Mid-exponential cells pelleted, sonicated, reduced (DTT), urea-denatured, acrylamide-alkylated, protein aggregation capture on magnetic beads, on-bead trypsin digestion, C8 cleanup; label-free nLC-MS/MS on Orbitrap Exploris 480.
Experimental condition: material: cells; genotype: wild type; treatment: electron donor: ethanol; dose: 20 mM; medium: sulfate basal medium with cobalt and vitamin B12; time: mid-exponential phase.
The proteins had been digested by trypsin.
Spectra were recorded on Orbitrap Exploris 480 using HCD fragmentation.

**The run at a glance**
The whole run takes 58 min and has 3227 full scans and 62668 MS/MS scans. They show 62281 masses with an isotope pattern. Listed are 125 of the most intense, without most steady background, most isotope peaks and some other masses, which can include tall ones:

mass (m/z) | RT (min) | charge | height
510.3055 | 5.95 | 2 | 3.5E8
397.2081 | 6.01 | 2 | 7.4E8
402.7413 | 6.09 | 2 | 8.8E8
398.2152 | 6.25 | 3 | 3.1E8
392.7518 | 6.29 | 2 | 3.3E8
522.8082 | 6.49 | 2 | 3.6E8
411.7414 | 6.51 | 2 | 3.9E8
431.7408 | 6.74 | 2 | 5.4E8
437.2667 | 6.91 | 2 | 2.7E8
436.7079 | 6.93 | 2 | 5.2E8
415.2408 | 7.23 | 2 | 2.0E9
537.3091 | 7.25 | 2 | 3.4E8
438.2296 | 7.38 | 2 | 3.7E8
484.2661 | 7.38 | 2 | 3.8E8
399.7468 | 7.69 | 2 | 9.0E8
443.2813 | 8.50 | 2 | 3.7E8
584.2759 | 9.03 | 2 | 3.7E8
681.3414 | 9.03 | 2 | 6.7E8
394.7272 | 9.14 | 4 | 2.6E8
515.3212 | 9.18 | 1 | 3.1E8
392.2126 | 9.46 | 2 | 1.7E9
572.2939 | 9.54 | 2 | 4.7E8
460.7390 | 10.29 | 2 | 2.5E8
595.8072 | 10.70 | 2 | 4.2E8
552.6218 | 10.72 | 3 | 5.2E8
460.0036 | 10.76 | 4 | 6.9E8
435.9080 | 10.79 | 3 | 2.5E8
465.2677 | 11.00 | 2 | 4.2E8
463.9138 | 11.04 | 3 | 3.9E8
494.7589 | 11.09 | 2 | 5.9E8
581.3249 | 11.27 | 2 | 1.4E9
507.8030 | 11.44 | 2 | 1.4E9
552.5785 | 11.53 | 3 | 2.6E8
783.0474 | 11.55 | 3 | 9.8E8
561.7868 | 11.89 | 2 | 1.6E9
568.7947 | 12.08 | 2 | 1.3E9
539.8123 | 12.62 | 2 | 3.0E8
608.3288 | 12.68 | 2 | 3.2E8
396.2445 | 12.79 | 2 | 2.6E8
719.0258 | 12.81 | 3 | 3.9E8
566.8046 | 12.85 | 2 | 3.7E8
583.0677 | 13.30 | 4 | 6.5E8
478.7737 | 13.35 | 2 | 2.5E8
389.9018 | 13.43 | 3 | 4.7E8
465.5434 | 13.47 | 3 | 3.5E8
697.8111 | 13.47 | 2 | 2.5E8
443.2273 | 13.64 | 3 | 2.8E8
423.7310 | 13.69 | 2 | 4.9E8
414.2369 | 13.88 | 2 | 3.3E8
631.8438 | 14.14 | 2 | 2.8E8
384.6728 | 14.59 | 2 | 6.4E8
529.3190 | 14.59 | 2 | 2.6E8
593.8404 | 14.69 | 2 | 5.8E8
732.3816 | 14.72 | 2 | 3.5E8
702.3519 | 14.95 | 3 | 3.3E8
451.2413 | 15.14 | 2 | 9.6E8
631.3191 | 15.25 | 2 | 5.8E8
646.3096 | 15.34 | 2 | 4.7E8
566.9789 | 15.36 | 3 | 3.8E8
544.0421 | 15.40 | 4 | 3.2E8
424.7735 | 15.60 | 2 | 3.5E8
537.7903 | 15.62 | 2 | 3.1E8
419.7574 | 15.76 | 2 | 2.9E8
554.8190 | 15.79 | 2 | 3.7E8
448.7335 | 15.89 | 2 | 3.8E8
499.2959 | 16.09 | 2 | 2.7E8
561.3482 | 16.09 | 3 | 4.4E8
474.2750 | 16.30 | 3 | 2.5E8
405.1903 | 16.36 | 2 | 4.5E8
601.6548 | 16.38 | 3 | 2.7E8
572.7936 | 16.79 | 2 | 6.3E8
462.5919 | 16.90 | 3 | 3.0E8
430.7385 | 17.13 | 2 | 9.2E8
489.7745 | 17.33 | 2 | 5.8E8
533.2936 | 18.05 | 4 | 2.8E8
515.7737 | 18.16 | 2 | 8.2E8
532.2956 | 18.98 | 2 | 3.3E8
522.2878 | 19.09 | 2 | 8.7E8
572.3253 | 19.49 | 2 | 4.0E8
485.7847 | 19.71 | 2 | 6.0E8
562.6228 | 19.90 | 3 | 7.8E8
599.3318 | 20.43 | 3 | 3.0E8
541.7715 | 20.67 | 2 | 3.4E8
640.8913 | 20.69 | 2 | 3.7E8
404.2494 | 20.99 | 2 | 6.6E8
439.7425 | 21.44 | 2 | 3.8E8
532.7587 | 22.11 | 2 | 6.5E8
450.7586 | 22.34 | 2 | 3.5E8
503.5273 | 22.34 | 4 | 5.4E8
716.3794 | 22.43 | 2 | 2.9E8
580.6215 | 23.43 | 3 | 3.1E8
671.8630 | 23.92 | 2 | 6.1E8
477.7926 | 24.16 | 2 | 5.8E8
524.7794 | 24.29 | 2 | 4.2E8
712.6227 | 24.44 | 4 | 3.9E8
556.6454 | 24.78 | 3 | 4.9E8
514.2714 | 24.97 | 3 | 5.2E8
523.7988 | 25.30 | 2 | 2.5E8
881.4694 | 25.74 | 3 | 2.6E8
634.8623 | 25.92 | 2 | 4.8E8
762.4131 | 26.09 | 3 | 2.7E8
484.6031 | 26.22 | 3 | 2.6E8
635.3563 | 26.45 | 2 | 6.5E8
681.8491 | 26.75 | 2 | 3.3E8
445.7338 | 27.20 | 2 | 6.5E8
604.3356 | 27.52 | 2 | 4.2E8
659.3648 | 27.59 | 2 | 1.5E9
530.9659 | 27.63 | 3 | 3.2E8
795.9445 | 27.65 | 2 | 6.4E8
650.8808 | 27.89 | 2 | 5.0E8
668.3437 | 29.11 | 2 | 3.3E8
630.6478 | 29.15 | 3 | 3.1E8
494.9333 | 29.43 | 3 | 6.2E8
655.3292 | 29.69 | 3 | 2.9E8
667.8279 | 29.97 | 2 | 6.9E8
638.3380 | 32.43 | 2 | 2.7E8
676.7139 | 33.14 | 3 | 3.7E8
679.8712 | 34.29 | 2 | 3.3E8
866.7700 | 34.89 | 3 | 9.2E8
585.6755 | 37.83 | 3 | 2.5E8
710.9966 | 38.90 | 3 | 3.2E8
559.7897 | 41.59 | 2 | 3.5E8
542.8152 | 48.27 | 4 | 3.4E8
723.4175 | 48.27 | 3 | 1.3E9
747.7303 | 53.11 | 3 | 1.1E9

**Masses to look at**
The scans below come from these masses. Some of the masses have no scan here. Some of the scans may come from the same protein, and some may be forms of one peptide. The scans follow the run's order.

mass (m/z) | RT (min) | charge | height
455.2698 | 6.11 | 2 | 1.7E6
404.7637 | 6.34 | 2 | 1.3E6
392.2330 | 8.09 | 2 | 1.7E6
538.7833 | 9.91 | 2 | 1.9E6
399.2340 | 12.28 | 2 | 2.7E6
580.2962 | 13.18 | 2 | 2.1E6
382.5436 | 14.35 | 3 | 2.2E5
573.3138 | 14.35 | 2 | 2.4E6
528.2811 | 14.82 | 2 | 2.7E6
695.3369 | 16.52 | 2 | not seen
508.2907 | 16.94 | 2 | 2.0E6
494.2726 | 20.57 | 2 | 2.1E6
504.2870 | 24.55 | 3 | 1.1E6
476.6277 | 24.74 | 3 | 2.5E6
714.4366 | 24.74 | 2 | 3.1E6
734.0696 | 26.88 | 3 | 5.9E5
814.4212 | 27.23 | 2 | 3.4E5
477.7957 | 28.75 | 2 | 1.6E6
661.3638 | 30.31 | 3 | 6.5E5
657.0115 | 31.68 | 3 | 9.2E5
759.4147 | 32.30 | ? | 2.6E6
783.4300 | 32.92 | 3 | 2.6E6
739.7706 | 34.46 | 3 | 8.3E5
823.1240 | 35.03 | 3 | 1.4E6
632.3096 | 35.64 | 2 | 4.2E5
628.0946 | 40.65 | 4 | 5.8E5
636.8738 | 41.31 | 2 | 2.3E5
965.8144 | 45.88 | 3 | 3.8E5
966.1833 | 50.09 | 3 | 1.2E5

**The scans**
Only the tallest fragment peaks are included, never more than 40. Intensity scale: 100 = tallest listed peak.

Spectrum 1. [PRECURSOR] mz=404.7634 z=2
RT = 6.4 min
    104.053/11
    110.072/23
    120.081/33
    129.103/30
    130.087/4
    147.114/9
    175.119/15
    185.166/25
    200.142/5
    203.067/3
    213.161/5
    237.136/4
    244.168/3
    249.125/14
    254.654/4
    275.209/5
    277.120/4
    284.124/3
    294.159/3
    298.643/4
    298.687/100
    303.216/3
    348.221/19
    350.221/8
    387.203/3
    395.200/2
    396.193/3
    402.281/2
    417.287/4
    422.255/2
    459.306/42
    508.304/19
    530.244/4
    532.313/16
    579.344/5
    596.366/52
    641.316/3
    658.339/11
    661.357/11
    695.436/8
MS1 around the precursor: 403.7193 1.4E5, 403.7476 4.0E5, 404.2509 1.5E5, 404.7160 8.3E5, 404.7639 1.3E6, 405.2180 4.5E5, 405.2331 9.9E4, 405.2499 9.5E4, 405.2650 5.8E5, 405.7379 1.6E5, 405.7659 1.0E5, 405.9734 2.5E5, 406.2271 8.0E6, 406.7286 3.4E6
Identified fragments:
110.072,imm(H)
175.119,y1
185.166,a2
213.161,b2
237.136,internal VH
294.159,internal VHG
298.687,y5²⁺
303.216,y2
348.221,y6²⁺
350.221,b3
402.281,y3
422.255,internal HGVK
459.306,y4
579.344,y5-NH3
596.366,y5
695.436,y6
Top hit: IVHGVKR
Confidence in the match: very high, 99%

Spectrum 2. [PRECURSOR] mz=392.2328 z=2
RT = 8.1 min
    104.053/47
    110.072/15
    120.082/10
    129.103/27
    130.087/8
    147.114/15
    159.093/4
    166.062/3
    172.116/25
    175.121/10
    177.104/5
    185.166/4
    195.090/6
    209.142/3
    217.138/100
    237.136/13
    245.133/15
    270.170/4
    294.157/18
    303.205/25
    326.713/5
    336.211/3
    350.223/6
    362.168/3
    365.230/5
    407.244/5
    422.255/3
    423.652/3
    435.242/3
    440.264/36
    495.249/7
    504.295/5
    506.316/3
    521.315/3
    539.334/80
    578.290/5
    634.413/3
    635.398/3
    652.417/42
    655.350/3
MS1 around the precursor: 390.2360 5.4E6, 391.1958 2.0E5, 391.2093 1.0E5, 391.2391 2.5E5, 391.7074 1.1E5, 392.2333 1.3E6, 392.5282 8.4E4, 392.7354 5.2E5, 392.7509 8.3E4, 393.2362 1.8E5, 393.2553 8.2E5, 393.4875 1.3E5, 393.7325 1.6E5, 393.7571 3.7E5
Identified fragments:
104.053,imm(M)
110.072,imm(H)
129.103,y1-H2O
130.087,y1-NH3
147.114,y1
195.090,internal HG
209.142,internal VH-CO
217.138,a2
237.136,internal VH
245.133,b2
270.170,y5²⁺
294.157,internal VHG
303.205,y3
326.713,y6²⁺
350.223,internal IVH
407.244,internal IVHG
422.255,y4-H2O
440.264,y4
539.334,y5
652.417,y6
Top hit: MIVHGVK
Confidence in the match: very high, 98%

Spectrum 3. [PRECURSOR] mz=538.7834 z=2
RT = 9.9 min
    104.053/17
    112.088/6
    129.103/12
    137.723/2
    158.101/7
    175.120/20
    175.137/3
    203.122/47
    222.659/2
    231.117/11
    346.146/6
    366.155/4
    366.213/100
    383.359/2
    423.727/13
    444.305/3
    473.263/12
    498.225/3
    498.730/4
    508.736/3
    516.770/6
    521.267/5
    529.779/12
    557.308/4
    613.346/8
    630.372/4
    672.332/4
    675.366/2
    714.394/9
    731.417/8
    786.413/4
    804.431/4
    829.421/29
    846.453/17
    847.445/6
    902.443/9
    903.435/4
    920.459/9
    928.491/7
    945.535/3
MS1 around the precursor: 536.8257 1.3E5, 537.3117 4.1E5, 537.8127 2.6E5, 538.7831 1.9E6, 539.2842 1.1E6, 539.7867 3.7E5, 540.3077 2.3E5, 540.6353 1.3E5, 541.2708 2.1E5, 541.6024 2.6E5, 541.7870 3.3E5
Identified fragments:
104.053,imm(M)
112.088,imm(R-NH3)
175.120,y1
203.122,a2
231.117,b2
346.146,b3
366.213,y6²⁺
423.727,y7²⁺
444.305,y3
473.263,y8²⁺
529.779,parent-H2O²⁺
613.346,y5-NH3
630.372,y5
714.394,y6-NH3
731.417,y6
829.421,y7-NH3
846.453,y7
902.443,b8
928.491,y8-NH3
Top hit: MVDTGEIRR
Confidence in the match: very high, 99%

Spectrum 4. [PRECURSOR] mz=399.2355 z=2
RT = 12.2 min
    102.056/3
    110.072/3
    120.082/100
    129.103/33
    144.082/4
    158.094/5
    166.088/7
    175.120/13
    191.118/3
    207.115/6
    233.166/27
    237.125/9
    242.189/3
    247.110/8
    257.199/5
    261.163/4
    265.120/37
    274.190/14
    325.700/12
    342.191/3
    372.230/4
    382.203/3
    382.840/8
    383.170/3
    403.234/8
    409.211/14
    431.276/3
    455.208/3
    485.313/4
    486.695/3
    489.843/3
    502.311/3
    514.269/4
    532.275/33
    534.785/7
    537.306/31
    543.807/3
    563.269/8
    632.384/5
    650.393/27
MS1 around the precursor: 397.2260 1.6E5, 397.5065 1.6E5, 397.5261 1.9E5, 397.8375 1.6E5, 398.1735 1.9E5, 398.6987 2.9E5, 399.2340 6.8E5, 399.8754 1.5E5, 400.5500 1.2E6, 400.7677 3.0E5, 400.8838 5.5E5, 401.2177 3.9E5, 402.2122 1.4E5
Identified fragments: -
Top hit: no reliable match

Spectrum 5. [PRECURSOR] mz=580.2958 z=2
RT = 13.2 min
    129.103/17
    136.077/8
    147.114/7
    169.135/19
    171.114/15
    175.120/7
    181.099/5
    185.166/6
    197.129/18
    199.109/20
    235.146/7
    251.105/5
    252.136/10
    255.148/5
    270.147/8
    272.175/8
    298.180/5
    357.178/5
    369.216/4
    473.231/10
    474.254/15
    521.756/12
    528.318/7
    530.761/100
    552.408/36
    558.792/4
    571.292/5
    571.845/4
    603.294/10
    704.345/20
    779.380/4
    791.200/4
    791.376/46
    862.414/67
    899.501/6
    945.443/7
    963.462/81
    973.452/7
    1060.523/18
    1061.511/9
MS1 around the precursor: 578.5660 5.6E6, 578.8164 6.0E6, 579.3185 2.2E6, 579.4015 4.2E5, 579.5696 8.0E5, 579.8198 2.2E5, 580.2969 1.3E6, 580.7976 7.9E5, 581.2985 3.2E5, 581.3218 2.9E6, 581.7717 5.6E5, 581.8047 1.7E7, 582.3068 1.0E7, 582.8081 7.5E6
Identified fragments:
169.135,a2
171.114,internal PT-CO
175.120,y1
181.099,internal PT-H2O
197.129,b2
199.109,internal PT
252.136,internal PTA-H2O
255.148,y2-NH3
270.147,internal PTA
272.175,y2
298.180,b3
357.178,internal PTAS
369.216,b4
473.231,y9-H2O²⁺
474.254,y4
521.756,y10-H2O²⁺
530.761,y10²⁺
571.292,parent-H2O²⁺
603.294,y5
704.345,y6
791.376,y7
862.414,y8
945.443,y9-H2O
963.462,y9
1060.523,y10
Top hit: VPTASTEAMPR
Confidence in the match: very high, 99%

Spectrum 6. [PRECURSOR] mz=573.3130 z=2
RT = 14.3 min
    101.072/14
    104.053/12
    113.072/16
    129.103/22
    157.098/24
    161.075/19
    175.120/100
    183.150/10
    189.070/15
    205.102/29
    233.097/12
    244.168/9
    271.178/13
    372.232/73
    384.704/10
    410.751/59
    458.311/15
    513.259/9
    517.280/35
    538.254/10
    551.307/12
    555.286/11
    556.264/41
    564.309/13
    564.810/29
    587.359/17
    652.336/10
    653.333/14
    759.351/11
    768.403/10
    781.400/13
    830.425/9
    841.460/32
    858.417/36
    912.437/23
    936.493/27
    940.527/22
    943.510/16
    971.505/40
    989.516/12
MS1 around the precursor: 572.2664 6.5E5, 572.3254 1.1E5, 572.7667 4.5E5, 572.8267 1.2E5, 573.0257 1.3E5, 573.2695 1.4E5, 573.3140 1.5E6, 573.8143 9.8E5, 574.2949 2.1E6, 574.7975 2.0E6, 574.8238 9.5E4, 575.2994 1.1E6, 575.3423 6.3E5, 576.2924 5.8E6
Identified fragments:
104.053,imm(M)
161.075,a2
175.120,y1
189.070,b2
271.178,y2-NH3
372.232,y6²⁺
458.311,y4
564.309,parent-H2O²⁺
587.359,y5
759.351,b7
830.425,a8
841.460,y7-NH3
858.417,b8
940.527,y8-NH3
943.510,a9
971.505,b9
Top hit: GMVDREAVLR
Confidence in the match: very high, 99%

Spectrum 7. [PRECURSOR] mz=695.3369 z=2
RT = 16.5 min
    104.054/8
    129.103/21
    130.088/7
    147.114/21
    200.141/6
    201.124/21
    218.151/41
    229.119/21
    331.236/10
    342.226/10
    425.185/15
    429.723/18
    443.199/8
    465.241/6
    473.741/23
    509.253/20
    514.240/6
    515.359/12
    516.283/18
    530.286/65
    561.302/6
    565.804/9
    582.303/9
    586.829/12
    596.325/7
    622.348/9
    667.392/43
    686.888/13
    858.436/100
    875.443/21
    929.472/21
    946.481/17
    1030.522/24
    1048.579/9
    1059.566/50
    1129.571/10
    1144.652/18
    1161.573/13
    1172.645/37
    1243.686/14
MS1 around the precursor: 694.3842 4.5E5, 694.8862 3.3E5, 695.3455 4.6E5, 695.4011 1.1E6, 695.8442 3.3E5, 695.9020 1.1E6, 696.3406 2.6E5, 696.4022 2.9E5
Identified fragments:
104.054,imm(M)
201.124,a2
229.119,b2
429.723,y8²⁺
443.199,b4-H2O
465.241,y9²⁺
514.240,b5-H2O
561.302,y5
858.436,y8
929.472,y9
1030.522,y10
1161.573,y11
Top hit: EVMTAPAETVGER
Confidence in the match: high, 90%
Further peaks fit a co-eluting peptide: GKRPSFSDALIAK (2+, m/z 695.40): y1 147.114, y2 218.151, y3 331.236, b3 342.226, y5 515.359, b8 875.443, b9 946.481, y10 1048.579, b10 1059.566, b11 1172.645, b12 1243.686

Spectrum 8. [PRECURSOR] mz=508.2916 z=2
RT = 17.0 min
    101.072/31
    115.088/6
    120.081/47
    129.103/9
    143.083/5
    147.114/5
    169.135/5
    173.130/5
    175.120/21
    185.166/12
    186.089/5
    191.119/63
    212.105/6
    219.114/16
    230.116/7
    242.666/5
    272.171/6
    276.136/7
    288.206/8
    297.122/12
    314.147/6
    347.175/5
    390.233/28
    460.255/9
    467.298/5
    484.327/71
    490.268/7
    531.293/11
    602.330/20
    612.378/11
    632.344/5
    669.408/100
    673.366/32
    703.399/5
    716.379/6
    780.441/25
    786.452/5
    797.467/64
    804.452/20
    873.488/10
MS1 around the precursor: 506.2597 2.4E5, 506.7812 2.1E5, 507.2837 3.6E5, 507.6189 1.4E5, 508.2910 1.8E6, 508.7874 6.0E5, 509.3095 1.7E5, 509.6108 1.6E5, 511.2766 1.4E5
Identified fragments:
101.072,imm(Q)
120.081,imm(F)
175.120,y1
186.089,internal QG
191.119,a2
219.114,b2
242.666,y4²⁺
276.136,internal FQ
288.206,y2
314.147,internal QGQ
347.175,b3
467.298,y4-NH3
484.327,y4
669.408,y6
780.441,y7-NH3
797.467,y7
Top hit: AFQGQPVLR
Confidence in the match: very high, 99%

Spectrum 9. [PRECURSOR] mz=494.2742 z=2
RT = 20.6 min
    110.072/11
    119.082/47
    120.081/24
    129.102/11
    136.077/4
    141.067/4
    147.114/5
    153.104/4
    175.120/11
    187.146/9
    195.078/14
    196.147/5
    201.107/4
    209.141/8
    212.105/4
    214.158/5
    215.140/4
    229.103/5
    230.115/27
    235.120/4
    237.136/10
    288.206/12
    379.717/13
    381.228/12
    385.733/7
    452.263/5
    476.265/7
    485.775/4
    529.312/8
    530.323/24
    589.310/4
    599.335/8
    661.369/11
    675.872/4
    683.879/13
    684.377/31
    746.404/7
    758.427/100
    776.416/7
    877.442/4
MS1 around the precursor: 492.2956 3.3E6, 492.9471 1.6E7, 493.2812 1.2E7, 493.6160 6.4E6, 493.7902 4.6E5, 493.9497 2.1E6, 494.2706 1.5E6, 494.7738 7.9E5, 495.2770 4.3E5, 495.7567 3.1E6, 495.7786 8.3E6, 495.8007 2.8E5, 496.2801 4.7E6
Identified fragments:
175.120,y1
201.107,internal PM-CO
212.105,b2-H2O
229.103,internal PM
230.115,b2
288.206,y2
379.717,y6²⁺
530.323,y4
661.369,y5
758.427,y6
Top hit: TQPMIEIR
Confidence in the match: high, 90%

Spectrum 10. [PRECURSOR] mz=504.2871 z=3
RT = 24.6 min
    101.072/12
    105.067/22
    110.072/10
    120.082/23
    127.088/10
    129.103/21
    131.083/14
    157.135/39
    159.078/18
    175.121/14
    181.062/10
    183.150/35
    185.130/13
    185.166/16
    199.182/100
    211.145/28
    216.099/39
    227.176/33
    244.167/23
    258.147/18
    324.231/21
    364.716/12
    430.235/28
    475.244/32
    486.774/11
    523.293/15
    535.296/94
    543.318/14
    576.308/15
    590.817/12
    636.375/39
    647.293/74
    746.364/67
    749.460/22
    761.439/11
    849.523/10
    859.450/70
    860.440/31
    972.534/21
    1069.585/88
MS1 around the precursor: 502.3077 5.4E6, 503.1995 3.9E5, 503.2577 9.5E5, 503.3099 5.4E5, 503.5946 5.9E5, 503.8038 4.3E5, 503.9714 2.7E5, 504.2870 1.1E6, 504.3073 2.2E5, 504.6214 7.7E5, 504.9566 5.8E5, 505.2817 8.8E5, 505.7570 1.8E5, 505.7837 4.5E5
Identified fragments:
101.072,imm(Q)
110.072,imm(H)
175.121,y1
183.150,internal PL-CO
199.182,a2
211.145,internal PL
216.099,internal SQ
227.176,b2
324.231,internal PLL
475.244,y3
486.774,y8²⁺
535.296,y9²⁺
590.817,y10-NH3²⁺
647.293,y5
746.364,y6
859.450,y7
972.534,y8
1069.585,y9
Top hit: LLSQPLLVGDHYR
Confidence in the match: very high, 99%

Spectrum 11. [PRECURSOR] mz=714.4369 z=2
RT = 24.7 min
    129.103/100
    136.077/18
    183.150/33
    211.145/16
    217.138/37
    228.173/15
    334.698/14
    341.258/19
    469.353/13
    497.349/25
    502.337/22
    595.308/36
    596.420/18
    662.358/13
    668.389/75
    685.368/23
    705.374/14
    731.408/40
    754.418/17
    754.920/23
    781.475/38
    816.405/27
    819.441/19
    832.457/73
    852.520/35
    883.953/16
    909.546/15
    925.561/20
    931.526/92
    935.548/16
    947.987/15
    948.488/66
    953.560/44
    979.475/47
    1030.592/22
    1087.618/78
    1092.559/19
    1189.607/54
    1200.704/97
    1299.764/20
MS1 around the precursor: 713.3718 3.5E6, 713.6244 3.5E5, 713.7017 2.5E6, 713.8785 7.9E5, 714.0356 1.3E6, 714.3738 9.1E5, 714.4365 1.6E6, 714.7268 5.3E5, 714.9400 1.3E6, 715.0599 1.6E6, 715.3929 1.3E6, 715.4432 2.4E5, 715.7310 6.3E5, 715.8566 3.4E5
Identified fragments:
211.145,b2-NH3
228.173,b2
341.258,b3
469.353,a5
497.349,b5
502.337,y4
596.420,b6
731.408,y7
832.457,y8
931.526,y9
1030.592,y10
1087.618,y11
1200.704,y12
1299.764,y13
Top hit: KVLGVVTGGDLLTR
Confidence in the match: very high, 99%
Further peaks fit a co-eluting peptide: NRVQLGIATPLYMSHGVASK (3+, m/z 714.73): b6 668.389, y7 685.368, b7 781.475, y8 816.405, b9 953.560, y9 979.475, y10 1092.559, y11 1189.607

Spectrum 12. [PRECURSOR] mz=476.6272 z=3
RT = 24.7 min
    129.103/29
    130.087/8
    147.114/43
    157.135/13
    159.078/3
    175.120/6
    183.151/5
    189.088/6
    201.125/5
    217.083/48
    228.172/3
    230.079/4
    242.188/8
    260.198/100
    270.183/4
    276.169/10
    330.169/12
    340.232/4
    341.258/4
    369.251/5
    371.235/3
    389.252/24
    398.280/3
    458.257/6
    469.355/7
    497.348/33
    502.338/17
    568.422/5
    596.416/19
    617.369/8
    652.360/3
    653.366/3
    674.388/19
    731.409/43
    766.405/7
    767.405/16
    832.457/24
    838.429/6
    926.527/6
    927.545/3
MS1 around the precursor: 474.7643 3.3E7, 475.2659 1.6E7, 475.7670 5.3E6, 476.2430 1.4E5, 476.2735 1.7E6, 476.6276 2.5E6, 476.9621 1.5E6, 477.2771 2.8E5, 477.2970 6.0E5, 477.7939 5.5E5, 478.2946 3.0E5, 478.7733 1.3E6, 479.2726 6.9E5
Same neutral mass as scan 11, in a different charge state and at about the same time. The peaks in common include that scan's b2, b3, b5, b6, y4, y7 and y8.
Identified fragments:
175.120,y1
228.172,b2
230.079,internal GGD
270.183,internal VLG
276.169,y2
340.232,b7-H2O²⁺
341.258,b3
369.251,internal VLGV
389.252,y3
398.280,b4
469.355,a5
497.348,b5
502.338,y4
568.422,a6
596.416,b6
617.369,y5
674.388,y6
731.409,y7
832.457,y8
Top hit: KVLGVVTGGDLLTR
Confidence in the match: very high, 99%

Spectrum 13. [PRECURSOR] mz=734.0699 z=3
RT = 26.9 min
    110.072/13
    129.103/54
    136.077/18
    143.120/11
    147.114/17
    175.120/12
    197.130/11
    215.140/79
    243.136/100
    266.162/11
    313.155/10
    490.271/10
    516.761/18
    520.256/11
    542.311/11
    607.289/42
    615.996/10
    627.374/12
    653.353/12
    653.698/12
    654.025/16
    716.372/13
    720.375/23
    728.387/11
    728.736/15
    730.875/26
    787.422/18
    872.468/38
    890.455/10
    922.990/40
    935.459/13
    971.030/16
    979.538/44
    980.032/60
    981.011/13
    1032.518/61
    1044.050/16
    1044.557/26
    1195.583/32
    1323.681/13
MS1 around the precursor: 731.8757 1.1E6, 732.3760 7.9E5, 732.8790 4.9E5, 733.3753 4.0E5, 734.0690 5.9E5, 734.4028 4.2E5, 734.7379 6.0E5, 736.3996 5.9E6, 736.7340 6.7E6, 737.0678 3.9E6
Identified fragments:
110.072,imm(H)
129.103,y1-H2O
136.077,imm(Y)
147.114,y1
215.140,a2
243.136,b2
266.162,internal HK
313.155,internal PSQ
516.761,y10²⁺
520.256,y5
542.311,internal LHKY
607.289,y6
627.374,b6
720.375,y7
728.387,parent-NH3³⁺
730.875,y13²⁺
787.422,y14²⁺
872.468,y16²⁺
922.990,y17²⁺
935.459,y9
971.030,y18-NH3²⁺
979.538,y18²⁺
980.032,y18²⁺ iso1
1032.518,y10
1044.050,y19²⁺
1044.557,y19²⁺ iso1
1195.583,y11
1323.681,y12
Top hit: LELTGILHKYPSQISGGMQK
Confidence in the match: very high, 99%

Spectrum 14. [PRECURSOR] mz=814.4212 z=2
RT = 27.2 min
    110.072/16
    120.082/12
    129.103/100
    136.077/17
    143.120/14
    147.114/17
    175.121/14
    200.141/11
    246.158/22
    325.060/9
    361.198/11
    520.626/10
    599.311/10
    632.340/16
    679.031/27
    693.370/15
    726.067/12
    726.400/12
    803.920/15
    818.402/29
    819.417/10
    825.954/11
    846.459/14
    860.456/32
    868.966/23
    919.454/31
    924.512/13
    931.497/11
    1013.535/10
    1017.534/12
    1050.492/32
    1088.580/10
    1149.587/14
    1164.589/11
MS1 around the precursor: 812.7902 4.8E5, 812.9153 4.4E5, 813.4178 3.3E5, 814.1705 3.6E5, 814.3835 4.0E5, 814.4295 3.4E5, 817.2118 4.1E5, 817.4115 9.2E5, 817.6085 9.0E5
Identified fragments: -
Top hit: no confident match

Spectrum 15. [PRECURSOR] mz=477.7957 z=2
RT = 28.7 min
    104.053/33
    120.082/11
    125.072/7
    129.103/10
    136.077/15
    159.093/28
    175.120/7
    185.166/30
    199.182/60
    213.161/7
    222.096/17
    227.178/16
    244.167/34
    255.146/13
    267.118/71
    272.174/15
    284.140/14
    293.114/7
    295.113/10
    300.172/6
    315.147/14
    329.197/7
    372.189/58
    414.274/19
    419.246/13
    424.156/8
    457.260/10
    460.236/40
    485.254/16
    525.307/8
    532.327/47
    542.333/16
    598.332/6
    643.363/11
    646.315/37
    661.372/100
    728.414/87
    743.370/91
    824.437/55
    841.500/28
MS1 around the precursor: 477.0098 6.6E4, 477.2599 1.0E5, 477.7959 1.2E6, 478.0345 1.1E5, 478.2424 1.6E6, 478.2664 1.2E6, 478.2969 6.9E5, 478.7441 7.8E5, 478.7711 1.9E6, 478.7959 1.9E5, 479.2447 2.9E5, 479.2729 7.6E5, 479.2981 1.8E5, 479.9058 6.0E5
Identified fragments:
129.103,y1-H2O
159.093,imm(W)
199.182,a2
227.178,b2
244.167,y2
414.274,y4
485.254,internal LWQG
525.307,y5-NH3
542.333,y5
728.414,y6
841.500,y7
Top hit: ILWQGLPK
Confidence in the match: very high, 99%
Further peaks fit a co-eluting peptide: MYELFPR (2+, m/z 478.24): y1 175.120, y2 272.174, b2 295.113, y3 419.246, b3 424.156, y4 532.327, y5 661.372, y6 824.437

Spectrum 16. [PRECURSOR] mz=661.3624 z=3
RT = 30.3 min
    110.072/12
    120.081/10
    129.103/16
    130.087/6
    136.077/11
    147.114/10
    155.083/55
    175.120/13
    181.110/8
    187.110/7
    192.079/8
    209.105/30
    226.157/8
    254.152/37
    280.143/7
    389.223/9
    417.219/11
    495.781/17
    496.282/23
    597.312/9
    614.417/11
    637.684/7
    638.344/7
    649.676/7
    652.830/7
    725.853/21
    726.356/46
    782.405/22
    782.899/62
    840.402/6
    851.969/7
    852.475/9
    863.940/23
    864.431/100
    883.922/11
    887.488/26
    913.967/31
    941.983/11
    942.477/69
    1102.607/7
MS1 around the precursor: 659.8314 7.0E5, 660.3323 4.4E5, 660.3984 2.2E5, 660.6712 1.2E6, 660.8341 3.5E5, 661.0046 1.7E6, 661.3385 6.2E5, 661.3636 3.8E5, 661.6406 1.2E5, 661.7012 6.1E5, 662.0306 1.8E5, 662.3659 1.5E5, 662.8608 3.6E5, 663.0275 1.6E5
Identified fragments:
110.072,imm(H)
129.103,y1-H2O
130.087,y1-NH3
147.114,y1
181.110,a2
209.105,b2
280.143,b3
637.684,y17³⁺
851.969,y15²⁺
852.475,y15²⁺ iso1
887.488,y16²⁺
1102.607,y9
Top hit: AHASGITELTDLDREILK
Confidence in the match: low, 60%

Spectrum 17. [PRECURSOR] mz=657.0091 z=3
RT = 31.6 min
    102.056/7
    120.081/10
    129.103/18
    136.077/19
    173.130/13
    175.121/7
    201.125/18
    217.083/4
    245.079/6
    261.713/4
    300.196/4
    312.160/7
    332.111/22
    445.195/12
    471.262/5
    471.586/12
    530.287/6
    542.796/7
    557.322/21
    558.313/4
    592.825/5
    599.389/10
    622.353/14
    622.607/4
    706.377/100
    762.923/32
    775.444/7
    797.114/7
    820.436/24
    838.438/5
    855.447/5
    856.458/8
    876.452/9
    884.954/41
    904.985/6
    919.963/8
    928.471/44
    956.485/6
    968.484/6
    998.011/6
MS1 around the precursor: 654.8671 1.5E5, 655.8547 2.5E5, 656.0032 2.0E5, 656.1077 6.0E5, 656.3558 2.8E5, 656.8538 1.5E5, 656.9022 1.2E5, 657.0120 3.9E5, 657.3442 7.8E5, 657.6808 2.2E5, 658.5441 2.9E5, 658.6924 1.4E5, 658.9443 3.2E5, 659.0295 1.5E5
Identified fragments:
102.056,imm(E)
173.130,a2
175.121,y1
201.125,b2
217.083,internal SE
245.079,internal ED
312.160,b3-H2O
332.111,internal SED
445.195,b4
542.796,y9²⁺
557.322,y4
706.377,y12²⁺
762.923,y13²⁺
820.436,y14²⁺
856.458,y7
876.452,y15-NH3²⁺
884.954,y15²⁺
919.963,y16-NH3²⁺
928.471,y16²⁺
968.484,y8-NH3
Top hit: LSEDLPMVVEIADRPER
Confidence in the match: very high, 99%

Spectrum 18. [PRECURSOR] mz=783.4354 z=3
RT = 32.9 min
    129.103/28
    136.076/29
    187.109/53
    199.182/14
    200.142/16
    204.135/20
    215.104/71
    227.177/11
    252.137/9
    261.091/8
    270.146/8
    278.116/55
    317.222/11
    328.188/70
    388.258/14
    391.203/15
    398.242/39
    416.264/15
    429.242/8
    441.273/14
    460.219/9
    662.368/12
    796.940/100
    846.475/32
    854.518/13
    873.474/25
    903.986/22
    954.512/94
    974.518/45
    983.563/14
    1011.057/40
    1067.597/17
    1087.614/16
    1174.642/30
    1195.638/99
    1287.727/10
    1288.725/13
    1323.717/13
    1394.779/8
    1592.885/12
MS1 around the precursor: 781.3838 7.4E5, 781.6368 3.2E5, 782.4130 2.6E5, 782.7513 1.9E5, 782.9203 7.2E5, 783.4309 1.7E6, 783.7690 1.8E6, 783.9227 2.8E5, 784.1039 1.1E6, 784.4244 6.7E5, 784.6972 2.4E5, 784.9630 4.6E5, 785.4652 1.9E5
Identified fragments:
187.109,a2
199.182,internal LI-CO
200.142,internal AK
215.104,b2
227.177,internal LI
252.137,internal PTA-H2O
270.146,internal PTA
328.188,b3
398.242,internal PTAK
416.264,y4
441.273,b4
662.368,y12²⁺
796.940,y15²⁺
846.475,y16²⁺
854.518,y8
903.986,y17²⁺
954.512,b9
983.563,y9
1011.057,y19²⁺
1067.597,y20²⁺
1195.638,y11
1323.717,y12
1394.779,y13
1592.885,y15
Top hit: DVLITDVPTAKPDEPLLDVAAR
Confidence in the match: very high, 99%
Further peaks fit a co-eluting peptide: YNLSLTGDDVVALGK (2+, m/z 782.92): y2 204.135, b2 278.116, y3 317.222, y4 388.258, b3 391.203, y9 873.474, y10 974.518, y12 1174.642, y13 1287.727

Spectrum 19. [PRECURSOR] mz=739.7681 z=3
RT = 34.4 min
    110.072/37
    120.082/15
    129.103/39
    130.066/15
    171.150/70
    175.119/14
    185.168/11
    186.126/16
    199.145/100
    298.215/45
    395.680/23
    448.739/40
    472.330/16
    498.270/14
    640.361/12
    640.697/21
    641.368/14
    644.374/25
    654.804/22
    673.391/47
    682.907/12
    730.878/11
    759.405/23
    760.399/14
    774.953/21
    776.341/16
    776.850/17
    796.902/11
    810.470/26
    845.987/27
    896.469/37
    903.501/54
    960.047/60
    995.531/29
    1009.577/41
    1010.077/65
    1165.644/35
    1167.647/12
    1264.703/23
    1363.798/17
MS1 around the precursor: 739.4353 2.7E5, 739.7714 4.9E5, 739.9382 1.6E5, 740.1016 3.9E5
Identified fragments:
110.072,imm(H)
171.150,a2
175.119,y1
186.126,internal GK
199.145,b2
298.215,b3
448.739,y8²⁺
472.330,y4
498.270,y9²⁺
644.374,y6
673.391,y13-H2O²⁺
759.405,y7
774.953,y15²⁺
810.470,y16²⁺
845.987,y17²⁺
896.469,y8
903.501,y18²⁺
960.047,y19²⁺
995.531,y9
1009.577,y20²⁺
1010.077,y20²⁺ iso1
1165.644,y11
1264.703,y12
Top hit: VVVLDAAGKVVGIVHDGDLLAR as its M+1 isotope
Confidence in the match: very high, 99%

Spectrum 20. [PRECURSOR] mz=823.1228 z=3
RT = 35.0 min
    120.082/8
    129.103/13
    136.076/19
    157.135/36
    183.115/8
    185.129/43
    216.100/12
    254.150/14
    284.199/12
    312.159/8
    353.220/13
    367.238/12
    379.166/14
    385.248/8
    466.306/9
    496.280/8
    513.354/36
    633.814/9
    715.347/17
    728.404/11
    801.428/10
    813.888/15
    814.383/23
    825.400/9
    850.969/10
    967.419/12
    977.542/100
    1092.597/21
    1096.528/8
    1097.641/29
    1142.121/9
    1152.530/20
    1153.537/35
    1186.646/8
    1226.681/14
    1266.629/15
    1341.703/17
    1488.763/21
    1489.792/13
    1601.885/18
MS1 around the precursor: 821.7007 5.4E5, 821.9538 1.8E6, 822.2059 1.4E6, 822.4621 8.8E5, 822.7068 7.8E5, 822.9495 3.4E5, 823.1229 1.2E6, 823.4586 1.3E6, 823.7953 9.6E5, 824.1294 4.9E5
Identified fragments:
120.082,imm(F)
129.103,y1-H2O
157.135,a2
185.129,b2
254.150,internal PGV
284.199,b3
353.220,internal PGVV
367.238,b4-H2O
385.248,b4
466.306,internal PGVVL
496.280,b5-H2O
513.354,y4
801.428,y14²⁺
850.969,y15²⁺
977.542,y18²⁺
1092.597,y20²⁺
1097.641,y10
1142.121,y21²⁺
1226.681,y11
1341.703,y12
Top hit: ALVTEPGVVLFDEPTTGLDPIRK
Confidence in the match: very high, 99%

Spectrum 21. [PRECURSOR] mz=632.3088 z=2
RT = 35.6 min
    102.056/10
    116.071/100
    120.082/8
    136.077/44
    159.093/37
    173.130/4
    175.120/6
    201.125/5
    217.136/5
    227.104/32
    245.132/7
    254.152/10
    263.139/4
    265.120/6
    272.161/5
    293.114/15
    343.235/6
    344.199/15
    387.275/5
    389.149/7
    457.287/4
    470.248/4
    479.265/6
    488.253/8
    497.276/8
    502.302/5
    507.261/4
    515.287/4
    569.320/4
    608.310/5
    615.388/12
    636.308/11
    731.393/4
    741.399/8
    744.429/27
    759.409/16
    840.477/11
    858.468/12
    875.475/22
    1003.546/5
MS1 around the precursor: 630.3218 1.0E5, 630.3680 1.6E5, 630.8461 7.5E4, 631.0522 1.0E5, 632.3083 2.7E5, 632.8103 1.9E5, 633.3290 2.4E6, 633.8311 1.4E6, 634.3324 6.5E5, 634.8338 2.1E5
Identified fragments:
102.056,imm(E)
159.093,imm(W)
175.120,y1
387.275,y3
389.149,b3
502.302,y4
615.388,y5
744.429,y6
875.475,y7
Top hit: SDWMEIDLVR
Confidence in the match: very high, 99%

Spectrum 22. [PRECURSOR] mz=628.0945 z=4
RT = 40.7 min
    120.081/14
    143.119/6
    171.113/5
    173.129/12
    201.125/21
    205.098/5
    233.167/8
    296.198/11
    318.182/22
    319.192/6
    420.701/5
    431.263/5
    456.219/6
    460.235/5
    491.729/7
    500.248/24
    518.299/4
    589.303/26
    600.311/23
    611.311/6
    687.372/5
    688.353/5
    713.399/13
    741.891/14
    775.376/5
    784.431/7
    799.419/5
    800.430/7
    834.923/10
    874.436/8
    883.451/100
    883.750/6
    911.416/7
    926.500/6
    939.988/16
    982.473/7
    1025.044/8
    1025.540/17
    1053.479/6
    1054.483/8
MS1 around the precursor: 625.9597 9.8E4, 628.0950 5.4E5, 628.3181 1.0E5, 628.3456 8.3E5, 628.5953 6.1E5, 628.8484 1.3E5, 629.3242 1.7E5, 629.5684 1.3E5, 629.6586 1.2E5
Identified fragments:
120.081,imm(F)
143.119,internal GL-CO
171.113,internal GL
173.129,a2
201.125,b2
205.098,internal FG
296.198,b3-H2O
318.182,internal LFG
518.299,b5
589.303,y18³⁺
600.311,y6
713.399,y7
741.891,y15²⁺
784.431,y8
799.419,y24³⁺
834.923,y17²⁺
874.436,y18-H2O²⁺
883.451,y18²⁺
926.500,y10
939.988,y19²⁺
1025.044,y21²⁺
1025.540,y21²⁺ iso1
Top hit: LSLFGLLPADAREEAAAALSGHTAK
Confidence in the match: very high, 99%

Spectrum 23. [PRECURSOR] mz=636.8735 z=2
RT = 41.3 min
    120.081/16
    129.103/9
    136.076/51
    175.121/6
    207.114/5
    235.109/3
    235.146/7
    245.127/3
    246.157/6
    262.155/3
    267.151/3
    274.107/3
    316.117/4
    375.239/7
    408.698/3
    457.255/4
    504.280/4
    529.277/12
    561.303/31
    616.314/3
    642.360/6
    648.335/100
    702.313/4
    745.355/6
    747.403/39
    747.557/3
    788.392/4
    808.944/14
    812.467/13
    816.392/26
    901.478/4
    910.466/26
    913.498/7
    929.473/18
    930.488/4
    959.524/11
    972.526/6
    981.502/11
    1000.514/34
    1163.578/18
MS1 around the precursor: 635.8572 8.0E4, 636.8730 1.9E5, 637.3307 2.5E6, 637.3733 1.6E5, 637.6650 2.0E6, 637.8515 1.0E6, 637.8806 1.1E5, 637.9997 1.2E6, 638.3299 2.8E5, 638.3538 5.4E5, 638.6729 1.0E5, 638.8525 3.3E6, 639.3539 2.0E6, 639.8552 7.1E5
Identified fragments:
120.081,imm(F)
175.121,y1
246.157,y2
529.277,y5
642.360,y6
812.467,y8
959.524,y9
Top hit: LSLFGLLPADAR
Confidence in the match: high, 90%
Further peaks fit a co-eluting peptide: KVSWDEALAYVSGELSR (3+, m/z 637.33): y2 262.155, y3 375.239, y4 504.280, y5 561.303, b5 616.314, y6 648.335, b6 745.355, y7 747.403, b7 816.392, y8 910.466, b8 929.473, y9 981.502, b9 1000.514, b10 1163.578

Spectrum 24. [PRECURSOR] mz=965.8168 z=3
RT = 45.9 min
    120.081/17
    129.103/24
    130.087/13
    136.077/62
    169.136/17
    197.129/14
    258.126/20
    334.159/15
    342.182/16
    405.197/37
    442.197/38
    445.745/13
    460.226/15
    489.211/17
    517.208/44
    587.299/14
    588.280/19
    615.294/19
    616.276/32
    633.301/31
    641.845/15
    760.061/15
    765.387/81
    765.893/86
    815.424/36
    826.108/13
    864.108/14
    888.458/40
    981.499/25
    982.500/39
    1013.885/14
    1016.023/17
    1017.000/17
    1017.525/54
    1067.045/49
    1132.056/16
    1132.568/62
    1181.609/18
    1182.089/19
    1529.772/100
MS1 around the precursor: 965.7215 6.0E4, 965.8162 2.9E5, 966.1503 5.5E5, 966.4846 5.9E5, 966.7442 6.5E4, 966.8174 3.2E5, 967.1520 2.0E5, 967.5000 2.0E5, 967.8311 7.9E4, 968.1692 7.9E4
Identified fragments:
120.081,imm(F)
129.103,y1-H2O
130.087,y1-NH3
136.077,imm(Y)
169.136,internal VP-CO
197.129,internal VP
258.126,internal AW
334.159,internal WF
405.197,internal AWF
517.208,b6-NH3
615.294,b7-H2O
616.276,b7-NH3
633.301,b7
765.387,y14²⁺
765.893,y14²⁺ iso1
888.458,y16²⁺
981.499,y17²⁺
1181.609,y21²⁺
1529.772,y14
Top hit: AGYGANVMVAWFVPEEDVDRVGAIMAK
Confidence in the match: low, 60%

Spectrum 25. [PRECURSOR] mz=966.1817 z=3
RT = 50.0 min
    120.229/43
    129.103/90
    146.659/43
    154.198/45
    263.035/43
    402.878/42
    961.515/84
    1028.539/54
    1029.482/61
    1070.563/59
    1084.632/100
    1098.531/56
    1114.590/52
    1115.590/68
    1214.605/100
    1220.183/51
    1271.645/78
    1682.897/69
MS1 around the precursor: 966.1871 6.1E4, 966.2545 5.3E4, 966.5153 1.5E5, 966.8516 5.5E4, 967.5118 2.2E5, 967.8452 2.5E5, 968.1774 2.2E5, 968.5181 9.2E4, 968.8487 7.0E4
Identified fragments:
961.515,y19-H2O²⁺
1028.539,b10
1084.632,y10
1098.531,b11-NH3
1214.605,b12
1271.645,b13
1682.897,y16
Top hit: VRDVMAADVASVGPDTDLGEVVELLVAR
Confidence in the match: low, 60%

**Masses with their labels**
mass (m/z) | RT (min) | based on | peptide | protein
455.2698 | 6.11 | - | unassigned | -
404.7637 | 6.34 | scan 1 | IVHGVKR | CBS domain-containing protein (A0A4P6HIX3)
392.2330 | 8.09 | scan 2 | MIVHGVK | CBS domain-containing protein (A0A4P6HIX3)
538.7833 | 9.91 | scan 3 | MVDTGEIRR | siroheme decarboxylase (A0A4P6HMR0)
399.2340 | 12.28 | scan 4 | unassigned | -
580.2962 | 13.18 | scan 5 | VPTASTEAMPR | CBS domain-containing protein (A0A4P6HIX3)
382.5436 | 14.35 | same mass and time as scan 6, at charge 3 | GMVDREAVLR | CBS domain-containing protein (A0A4P6HIX3)
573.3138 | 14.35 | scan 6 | GMVDREAVLR | CBS domain-containing protein (A0A4P6HIX3)
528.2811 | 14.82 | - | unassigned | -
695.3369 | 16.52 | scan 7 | EVMTAPAETVGER | CBS domain-containing protein (A0A4P6HIX3)
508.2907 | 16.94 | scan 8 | AFQGQPVLR | ABC transporter ATP-binding protein (A0A4P6HSH3)
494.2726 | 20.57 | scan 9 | TQPMIEIR | ABC transporter ATP-binding protein (A0A4P6HSH3)
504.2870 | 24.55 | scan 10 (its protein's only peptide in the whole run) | LLSQPLLVGDHYR | Uncharacterized protein (A0A4P6HKM9) (rests on one peptide)
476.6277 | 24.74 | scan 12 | KVLGVVTGGDLLTR | CBS domain-containing protein (A0A4P6HIX3)
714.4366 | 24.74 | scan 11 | KVLGVVTGGDLLTR | CBS domain-containing protein (A0A4P6HIX3)
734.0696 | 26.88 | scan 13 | LELTGILHKYPSQISGGMQK | ABC transporter ATP-binding protein (A0A4P6HSH3)
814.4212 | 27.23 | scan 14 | unassigned | -
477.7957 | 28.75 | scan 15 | ILWQGLPK | ABC transporter ATP-binding protein (A0A4P6HSH3)
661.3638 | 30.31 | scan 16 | AHASGITELTDLDREILK (uncertain) | siroheme decarboxylase (A0A4P6HMR0), if the peptide is right
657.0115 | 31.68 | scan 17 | LSEDLPMVVEIADRPER | CBS domain-containing protein (A0A4P6HIX3)
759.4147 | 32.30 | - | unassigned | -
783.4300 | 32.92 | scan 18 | DVLITDVPTAKPDEPLLDVAAR | CBS domain-containing protein (A0A4P6HIX3)
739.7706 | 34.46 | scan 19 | VVVLDAAGKVVGIVHDGDLLAR as its M+1 isotope | CBS domain-containing protein (A0A4P6HIX3)
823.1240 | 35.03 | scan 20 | ALVTEPGVVLFDEPTTGLDPIRK | ABC transporter ATP-binding protein (A0A4P6HSH3)
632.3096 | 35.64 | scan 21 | SDWMEIDLVR | CBS domain-containing protein (A0A4P6HIX3)
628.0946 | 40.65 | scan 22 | LSLFGLLPADAREEAAAALSGHTAK | CBS domain-containing protein (A0A4P6HIX3)
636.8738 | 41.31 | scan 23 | LSLFGLLPADAR | CBS domain-containing protein (A0A4P6HIX3)
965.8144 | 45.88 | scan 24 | AGYGANVMVAWFVPEEDVDRVGAIMAK (uncertain) | siroheme decarboxylase (A0A4P6HMR0), if the peptide is right
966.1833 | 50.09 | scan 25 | VRDVMAADVASVGPDTDLGEVVELLVAR (uncertain) | CBS domain-containing protein (A0A4P6HIX3), if the peptide is right

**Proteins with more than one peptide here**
- Scans 1, 2, 5, 6, 7, 11, 12, 17, 18, 19, 21, 22 and 23: 12 peptides of CBS domain-containing protein (C3Y92_07730, A0A4P6HIX3, Solidesulfovibrio carbinolicus). These scans cover residues 2-11, 64-80, 152-165, 172-209, 252-262, 273-294, 303-324, 379-386 and 398-407 of its 413 residues. Scan 25 may belong here too.
- Scans 8, 9, 13, 15 and 20: 5 peptides of ABC transporter ATP-binding protein (C3Y92_14290, A0A4P6HSH3, Solidesulfovibrio carbinolicus). These scans cover residues 2-9, 14-22, 129-148, 155-177 and 220-227 of its 256 residues.